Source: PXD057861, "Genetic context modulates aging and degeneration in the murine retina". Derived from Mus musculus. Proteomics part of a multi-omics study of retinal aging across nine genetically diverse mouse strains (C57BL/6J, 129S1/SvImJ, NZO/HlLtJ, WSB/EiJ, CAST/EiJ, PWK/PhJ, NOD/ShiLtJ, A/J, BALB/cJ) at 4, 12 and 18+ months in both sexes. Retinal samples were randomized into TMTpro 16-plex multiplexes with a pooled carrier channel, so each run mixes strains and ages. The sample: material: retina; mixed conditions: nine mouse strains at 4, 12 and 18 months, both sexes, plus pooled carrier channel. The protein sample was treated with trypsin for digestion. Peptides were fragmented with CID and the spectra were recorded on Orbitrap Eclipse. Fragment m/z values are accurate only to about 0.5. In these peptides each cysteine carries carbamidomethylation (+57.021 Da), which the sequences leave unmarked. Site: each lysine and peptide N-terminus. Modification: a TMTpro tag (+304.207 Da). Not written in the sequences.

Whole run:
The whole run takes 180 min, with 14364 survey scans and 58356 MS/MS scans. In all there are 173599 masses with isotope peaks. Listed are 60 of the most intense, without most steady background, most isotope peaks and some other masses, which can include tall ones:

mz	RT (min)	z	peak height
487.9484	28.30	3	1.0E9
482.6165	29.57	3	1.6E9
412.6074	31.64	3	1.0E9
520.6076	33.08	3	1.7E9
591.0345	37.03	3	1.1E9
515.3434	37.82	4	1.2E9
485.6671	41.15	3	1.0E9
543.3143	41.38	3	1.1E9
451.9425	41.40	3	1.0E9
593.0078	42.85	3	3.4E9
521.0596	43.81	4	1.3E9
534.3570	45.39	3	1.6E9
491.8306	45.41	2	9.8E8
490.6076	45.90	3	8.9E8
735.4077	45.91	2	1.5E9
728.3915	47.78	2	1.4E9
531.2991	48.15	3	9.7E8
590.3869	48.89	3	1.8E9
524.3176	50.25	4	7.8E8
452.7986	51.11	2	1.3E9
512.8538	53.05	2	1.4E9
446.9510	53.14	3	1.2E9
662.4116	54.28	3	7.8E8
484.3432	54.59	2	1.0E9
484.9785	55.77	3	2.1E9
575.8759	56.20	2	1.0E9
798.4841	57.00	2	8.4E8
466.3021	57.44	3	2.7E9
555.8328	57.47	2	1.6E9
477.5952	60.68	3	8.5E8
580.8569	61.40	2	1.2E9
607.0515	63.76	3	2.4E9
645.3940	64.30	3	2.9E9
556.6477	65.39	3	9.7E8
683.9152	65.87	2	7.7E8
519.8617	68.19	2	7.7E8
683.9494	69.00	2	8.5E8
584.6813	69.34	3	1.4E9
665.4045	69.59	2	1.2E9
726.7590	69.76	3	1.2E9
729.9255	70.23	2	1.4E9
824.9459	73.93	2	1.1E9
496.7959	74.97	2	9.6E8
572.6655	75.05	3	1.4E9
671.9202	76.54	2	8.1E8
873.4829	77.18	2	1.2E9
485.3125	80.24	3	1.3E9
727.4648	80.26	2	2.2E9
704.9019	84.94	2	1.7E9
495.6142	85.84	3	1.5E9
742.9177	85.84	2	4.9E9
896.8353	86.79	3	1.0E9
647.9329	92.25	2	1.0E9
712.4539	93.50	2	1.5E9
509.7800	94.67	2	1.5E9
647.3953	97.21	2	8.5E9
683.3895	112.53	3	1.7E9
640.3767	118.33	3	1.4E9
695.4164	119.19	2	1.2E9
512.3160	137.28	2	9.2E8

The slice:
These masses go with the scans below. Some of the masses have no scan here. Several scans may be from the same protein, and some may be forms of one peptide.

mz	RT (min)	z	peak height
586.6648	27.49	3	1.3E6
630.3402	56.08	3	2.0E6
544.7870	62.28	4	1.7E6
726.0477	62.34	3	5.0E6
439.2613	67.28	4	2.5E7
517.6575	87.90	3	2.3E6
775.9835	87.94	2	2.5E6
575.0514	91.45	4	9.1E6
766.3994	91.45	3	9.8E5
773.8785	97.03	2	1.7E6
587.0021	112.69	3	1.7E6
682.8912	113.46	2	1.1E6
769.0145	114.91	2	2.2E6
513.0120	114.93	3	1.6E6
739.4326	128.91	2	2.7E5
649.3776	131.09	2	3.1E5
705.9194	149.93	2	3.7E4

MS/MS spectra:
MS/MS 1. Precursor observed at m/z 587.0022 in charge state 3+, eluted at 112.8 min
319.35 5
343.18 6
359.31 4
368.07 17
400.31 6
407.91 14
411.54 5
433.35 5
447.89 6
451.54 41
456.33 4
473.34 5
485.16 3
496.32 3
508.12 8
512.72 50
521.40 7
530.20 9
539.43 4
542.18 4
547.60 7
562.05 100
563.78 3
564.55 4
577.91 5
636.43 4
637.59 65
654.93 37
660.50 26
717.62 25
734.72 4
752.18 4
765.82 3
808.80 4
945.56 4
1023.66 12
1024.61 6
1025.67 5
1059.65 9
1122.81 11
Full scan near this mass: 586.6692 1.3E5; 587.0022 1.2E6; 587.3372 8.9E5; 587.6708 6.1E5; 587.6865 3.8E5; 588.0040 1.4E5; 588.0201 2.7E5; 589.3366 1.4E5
Likeliest peptide: EAFLEEVWK, fair
Identified fragments:
m/z 319.35: y2++
m/z 447.89: b5++
m/z 451.54: y1
m/z 512.72: b6++
m/z 562.05: b7++
m/z 637.59: y2
m/z 654.93: b8++
m/z 1023.66: b6
m/z 1024.61: b6 13C
m/z 1122.81: b7

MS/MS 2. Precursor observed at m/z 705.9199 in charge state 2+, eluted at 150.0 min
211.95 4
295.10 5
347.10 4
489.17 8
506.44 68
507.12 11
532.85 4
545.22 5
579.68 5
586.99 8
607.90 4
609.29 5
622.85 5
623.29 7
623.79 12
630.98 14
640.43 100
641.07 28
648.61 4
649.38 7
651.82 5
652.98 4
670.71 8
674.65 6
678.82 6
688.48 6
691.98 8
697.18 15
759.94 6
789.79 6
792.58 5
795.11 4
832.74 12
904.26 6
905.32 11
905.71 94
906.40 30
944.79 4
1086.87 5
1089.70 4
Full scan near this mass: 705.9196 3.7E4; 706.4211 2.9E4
Likeliest peptide: LFIGGLPNYL, tentative
Identified fragments:
m/z 295.10: y2
m/z 506.44: y4
m/z 697.18: parent-H2O++
m/z 792.58: b5
m/z 905.71: b6

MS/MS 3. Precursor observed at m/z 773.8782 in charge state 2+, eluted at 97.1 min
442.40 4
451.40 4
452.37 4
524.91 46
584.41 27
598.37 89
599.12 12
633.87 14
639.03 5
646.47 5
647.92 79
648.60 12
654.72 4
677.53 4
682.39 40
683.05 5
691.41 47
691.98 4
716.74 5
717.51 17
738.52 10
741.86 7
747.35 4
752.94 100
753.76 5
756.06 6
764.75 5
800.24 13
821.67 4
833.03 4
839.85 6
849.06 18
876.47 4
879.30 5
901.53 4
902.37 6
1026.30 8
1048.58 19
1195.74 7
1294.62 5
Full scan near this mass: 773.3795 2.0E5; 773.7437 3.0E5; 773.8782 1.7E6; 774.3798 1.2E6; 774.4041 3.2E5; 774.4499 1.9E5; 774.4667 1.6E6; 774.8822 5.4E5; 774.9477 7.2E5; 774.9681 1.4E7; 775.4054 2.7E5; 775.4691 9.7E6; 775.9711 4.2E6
Likeliest peptide: HGFETGDFVSF, firm
Identified fragments:
m/z 442.40: b1
m/z 524.91: b7++
m/z 598.37: b8++
m/z 646.47: b3
m/z 647.92: b9++
m/z 691.41: b10++
m/z 747.35: a4
m/z 876.47: b5
m/z 901.53: y8
m/z 1048.58: y9 or b7
m/z 1195.74: b8
m/z 1294.62: b9

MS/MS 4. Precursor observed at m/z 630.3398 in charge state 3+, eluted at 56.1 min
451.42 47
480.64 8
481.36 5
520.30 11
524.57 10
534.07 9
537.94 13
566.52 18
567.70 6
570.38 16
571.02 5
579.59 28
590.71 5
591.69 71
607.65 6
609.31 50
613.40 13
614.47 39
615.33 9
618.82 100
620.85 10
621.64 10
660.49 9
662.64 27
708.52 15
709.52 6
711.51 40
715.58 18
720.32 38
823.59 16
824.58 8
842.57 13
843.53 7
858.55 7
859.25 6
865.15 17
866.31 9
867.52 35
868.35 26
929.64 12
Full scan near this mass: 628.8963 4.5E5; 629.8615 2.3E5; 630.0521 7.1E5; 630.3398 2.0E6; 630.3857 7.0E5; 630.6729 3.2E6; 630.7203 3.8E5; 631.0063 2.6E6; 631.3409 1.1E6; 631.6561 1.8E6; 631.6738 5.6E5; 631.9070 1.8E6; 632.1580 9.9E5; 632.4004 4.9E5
Likeliest peptide: VYFQSHDAADK, firm
Identified fragments:
m/z 451.42: y1
m/z 524.57: y7++
m/z 534.07: b6++
m/z 566.52: y2
m/z 567.70: y2 13C
m/z 579.59: y8-H2O++
m/z 591.69: b7++
m/z 662.64: b9++
m/z 708.52: y4
m/z 709.52: y4 13C
m/z 720.32: b10++
m/z 823.59: y5
m/z 842.57: b4
m/z 843.53: b4 13C
m/z 929.64: b5

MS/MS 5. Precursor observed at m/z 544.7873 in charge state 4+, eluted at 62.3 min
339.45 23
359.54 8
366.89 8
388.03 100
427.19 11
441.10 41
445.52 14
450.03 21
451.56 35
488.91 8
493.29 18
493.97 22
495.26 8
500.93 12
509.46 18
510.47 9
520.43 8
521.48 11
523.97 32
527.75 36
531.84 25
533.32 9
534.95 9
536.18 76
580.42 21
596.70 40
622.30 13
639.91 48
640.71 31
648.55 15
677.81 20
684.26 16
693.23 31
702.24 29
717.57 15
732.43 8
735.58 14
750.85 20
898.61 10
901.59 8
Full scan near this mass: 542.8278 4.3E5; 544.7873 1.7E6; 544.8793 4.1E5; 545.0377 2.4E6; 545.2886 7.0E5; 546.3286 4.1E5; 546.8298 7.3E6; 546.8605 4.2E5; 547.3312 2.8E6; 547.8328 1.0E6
Likeliest peptide: LTESYSSSQDPPEK, firm
Identified fragments:
m/z 339.45: y3++
m/z 388.03: y4++
m/z 445.52: y5++
m/z 451.56: y1
m/z 509.46: y6++
m/z 580.42: y2 or b8++
m/z 596.70: y8++
m/z 639.91: y9++
m/z 648.55: b3
m/z 693.23: b10-H2O++
m/z 702.24: b10++
m/z 717.57: b4-H2O
m/z 735.58: b4
m/z 750.85: b11++
m/z 898.61: b5

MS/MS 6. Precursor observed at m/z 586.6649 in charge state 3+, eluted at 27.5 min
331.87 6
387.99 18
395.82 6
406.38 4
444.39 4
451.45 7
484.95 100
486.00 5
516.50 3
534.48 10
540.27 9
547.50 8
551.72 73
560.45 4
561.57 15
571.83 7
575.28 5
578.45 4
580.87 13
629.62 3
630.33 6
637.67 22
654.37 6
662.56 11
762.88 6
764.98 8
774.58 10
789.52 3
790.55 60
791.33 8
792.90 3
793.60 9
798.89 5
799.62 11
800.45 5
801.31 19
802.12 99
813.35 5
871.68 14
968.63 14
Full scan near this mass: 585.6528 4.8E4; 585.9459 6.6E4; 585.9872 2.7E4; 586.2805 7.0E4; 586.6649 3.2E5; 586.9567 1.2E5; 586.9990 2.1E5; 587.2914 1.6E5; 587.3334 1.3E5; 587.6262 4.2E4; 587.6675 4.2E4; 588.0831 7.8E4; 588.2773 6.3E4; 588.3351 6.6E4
Likeliest peptide: TQQQPPHGEK, firm
Identified fragments:
m/z 387.99: y4++
m/z 406.38: b1
m/z 444.39: b5++
m/z 451.45: y1
m/z 484.95: y6++
m/z 516.50: b2-H2O
m/z 534.48: b2
m/z 561.57: b7++
m/z 637.67: y3
m/z 662.56: b3
m/z 774.58: y4
m/z 790.55: b4
m/z 871.68: y5
m/z 968.63: y6

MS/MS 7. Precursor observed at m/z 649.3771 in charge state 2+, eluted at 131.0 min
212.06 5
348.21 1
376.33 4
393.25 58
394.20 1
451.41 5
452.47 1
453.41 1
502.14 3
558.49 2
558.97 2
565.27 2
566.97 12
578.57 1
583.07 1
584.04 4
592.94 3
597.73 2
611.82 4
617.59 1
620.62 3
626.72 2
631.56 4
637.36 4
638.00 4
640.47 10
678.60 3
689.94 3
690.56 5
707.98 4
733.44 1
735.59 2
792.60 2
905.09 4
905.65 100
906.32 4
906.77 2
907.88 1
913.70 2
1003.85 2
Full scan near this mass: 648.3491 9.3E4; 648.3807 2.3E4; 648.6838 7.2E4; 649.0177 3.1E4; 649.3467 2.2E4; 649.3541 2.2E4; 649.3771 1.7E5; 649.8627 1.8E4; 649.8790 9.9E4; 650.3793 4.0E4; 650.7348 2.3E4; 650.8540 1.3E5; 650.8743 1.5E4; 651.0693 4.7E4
Likeliest peptide: LFIGGLPNY, firm
Identified fragments:
m/z 376.33: y3-NH3
m/z 393.25: y3
m/z 394.20: y3 13C
m/z 565.27: b2
m/z 640.47: parent-H2O++
m/z 678.60: b3
m/z 792.60: b5
m/z 905.65: b6

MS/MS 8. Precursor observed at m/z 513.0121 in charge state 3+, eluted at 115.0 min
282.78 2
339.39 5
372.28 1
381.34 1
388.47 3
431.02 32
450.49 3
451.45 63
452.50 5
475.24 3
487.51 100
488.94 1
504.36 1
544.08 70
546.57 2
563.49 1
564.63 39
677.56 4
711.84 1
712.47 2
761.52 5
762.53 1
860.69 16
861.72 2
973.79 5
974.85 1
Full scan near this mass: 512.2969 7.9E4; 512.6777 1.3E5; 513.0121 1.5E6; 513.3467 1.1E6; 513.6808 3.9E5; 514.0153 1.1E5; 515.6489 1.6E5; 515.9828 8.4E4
Likeliest peptide: LLTEVILK, firm
Identified fragments:
m/z 339.39: y3++
m/z 431.02: b5++
m/z 451.45: y1
m/z 452.50: y1 13C
m/z 487.51: b6++
m/z 544.08: b7++
m/z 564.63: y2
m/z 677.56: y3
m/z 761.52: b4
m/z 762.53: b4 13C
m/z 860.69: b5
m/z 861.72: b5 13C
m/z 973.79: b6
m/z 974.85: b6 13C

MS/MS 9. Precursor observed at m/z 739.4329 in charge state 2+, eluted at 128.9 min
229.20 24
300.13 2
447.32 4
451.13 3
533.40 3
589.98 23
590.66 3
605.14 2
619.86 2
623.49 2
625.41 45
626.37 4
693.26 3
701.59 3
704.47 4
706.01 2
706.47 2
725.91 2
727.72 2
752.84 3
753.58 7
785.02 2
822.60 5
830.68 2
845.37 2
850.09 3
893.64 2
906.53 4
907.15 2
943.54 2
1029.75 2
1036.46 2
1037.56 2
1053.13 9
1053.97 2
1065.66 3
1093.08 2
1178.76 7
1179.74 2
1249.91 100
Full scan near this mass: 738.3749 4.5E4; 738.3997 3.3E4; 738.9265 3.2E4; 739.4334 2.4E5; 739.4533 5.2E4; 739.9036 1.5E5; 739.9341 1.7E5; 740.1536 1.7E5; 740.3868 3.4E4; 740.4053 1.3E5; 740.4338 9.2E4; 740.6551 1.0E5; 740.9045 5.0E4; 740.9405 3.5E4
Likeliest peptide: LAYVAAGDLAPI, firm
Identified fragments:
m/z 229.20: y2
m/z 822.60: b5
m/z 893.64: b6
m/z 1065.66: b8
m/z 1178.76: b9
m/z 1179.74: b9 13C
m/z 1249.91: b10

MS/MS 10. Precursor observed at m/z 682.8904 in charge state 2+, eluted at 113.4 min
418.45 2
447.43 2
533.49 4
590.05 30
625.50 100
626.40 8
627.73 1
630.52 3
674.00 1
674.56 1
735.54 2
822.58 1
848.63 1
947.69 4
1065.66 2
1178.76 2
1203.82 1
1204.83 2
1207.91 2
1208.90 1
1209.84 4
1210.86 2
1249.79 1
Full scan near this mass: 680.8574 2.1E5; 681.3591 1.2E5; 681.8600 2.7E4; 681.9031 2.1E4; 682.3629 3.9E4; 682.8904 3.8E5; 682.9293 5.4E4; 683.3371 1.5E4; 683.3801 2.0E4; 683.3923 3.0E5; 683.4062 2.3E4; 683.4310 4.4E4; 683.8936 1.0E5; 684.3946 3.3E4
Compared with scan 9, the neutral mass is about 113.09 Da lighter. Shared peaks include scan 9's b5, b8, b9 and b10.
Likeliest peptide: LAYVAAGDLAP, good
Identified fragments:
m/z 590.05: b9++
m/z 822.58: b5
m/z 947.69: y10
m/z 1065.66: b8
m/z 1178.76: b9
m/z 1249.79: b10

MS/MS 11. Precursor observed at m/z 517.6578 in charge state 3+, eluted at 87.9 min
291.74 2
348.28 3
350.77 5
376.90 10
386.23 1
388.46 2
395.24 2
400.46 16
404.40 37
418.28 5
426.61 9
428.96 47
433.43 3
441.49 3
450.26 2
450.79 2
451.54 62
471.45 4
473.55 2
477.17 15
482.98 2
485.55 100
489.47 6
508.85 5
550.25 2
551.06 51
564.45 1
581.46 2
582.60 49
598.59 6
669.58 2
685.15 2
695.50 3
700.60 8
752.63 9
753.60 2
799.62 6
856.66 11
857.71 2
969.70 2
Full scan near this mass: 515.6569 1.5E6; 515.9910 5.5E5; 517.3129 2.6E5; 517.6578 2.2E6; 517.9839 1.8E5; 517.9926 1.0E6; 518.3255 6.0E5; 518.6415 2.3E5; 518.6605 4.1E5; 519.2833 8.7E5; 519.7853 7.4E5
Likeliest peptide: QPGIVGLMK, firm
Identified fragments:
m/z 291.74: y2++
m/z 348.28: y3++
m/z 350.77: b4++
m/z 376.90: y4++
m/z 400.46: b5++
m/z 426.61: y5++
m/z 428.96: b6++
m/z 451.54: y1
m/z 485.55: b7++
m/z 551.06: b8++
m/z 582.60: y2
m/z 695.50: y3
m/z 700.60: b4
m/z 752.63: y4
m/z 753.60: y4 13C
m/z 799.62: b5
m/z 856.66: b6
m/z 857.71: b6 13C

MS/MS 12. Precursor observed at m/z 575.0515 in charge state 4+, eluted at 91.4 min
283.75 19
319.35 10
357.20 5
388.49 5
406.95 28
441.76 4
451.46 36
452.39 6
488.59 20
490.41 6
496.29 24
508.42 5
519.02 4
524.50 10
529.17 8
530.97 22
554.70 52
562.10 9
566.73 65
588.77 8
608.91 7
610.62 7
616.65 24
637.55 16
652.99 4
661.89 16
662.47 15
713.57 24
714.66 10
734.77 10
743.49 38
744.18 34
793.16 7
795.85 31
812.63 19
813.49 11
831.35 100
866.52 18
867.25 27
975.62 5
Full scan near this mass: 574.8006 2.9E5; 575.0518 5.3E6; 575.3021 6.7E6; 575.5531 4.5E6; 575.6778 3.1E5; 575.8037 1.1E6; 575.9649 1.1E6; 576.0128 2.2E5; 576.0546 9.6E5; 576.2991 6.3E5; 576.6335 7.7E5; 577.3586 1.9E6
Relative to scan 4, this peptide measures about 408.18 Da heavier. Shared peaks include scan 4's y1 and y7++. Shifted by that mass, divided by the ion's charge: scan 4's b7++ to 795.85 (b11++ here).
Likeliest peptide: GFGFVYFQSHDAADK, firm
Identified fragments:
m/z 283.75: y2++ or b3++
m/z 319.35: y3++
m/z 406.95: b5++
m/z 441.76: y9+++
m/z 451.46: y1
m/z 452.39: y1 13C
m/z 488.59: b6++
m/z 496.29: y10+++
m/z 524.50: y7++
m/z 529.17: y11+++
m/z 562.10: b7++
m/z 588.77: y8++
m/z 637.55: y3
m/z 652.99: y9-H2O++
m/z 661.89: y9++
m/z 713.57: b4
m/z 714.66: b4 13C
m/z 743.49: y10++
m/z 793.16: y11++
m/z 795.85: b11++
m/z 812.63: b5
m/z 813.49: b5 13C
m/z 831.35: b12++
m/z 866.52: y12++ or b13++
m/z 975.62: b6

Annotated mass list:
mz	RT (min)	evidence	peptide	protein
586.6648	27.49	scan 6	TQQQPPHGEK	Vars1
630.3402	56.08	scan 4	VYFQSHDAADK	Hnrnpa0
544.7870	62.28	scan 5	LTESYSSSQDPPEK	Uba1 (or a close relative)
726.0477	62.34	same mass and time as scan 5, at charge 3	LTESYSSSQDPPEK	Uba1 (or a close relative)
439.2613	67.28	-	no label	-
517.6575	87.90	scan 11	QPGIVGLMK	Thyn1
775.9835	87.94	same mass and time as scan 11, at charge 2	QPGIVGLMK	Thyn1
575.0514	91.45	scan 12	GFGFVYFQSHDAADK	Hnrnpa0
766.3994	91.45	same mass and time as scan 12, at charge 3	GFGFVYFQSHDAADK	Hnrnpa0
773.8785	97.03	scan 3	HGFETGDFVSF	Uba1
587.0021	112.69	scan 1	EAFLEEVWK (uncertain)	Vars1, if the peptide is right
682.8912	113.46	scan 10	LAYVAAGDLAP	Uba1 (or a close relative)
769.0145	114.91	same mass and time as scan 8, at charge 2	LLTEVILK	Farsa
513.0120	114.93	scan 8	LLTEVILK	Farsa
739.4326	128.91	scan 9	LAYVAAGDLAPI	Uba1
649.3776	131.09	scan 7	LFIGGLPNY	U2af2
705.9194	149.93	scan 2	LFIGGLPNYL (uncertain)	U2af2, if the peptide is right

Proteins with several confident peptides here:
- Scans 3, 5, 9 and 10: 4 peptides of Ubiquitin-like modifier-activating enzyme 1 (Uba1, Q02053). These scans cover residues 240-250, 386-397 and 614-627 of its 1058 residues. 2 of the peptides could also come from a close relative.
- Scans 4 and 12: 2 peptides of Heterogeneous nuclear ribonucleoprotein A0 (Hnrnpa0, Q9CX86). These scans cover residues 140-154 of its 305 residues.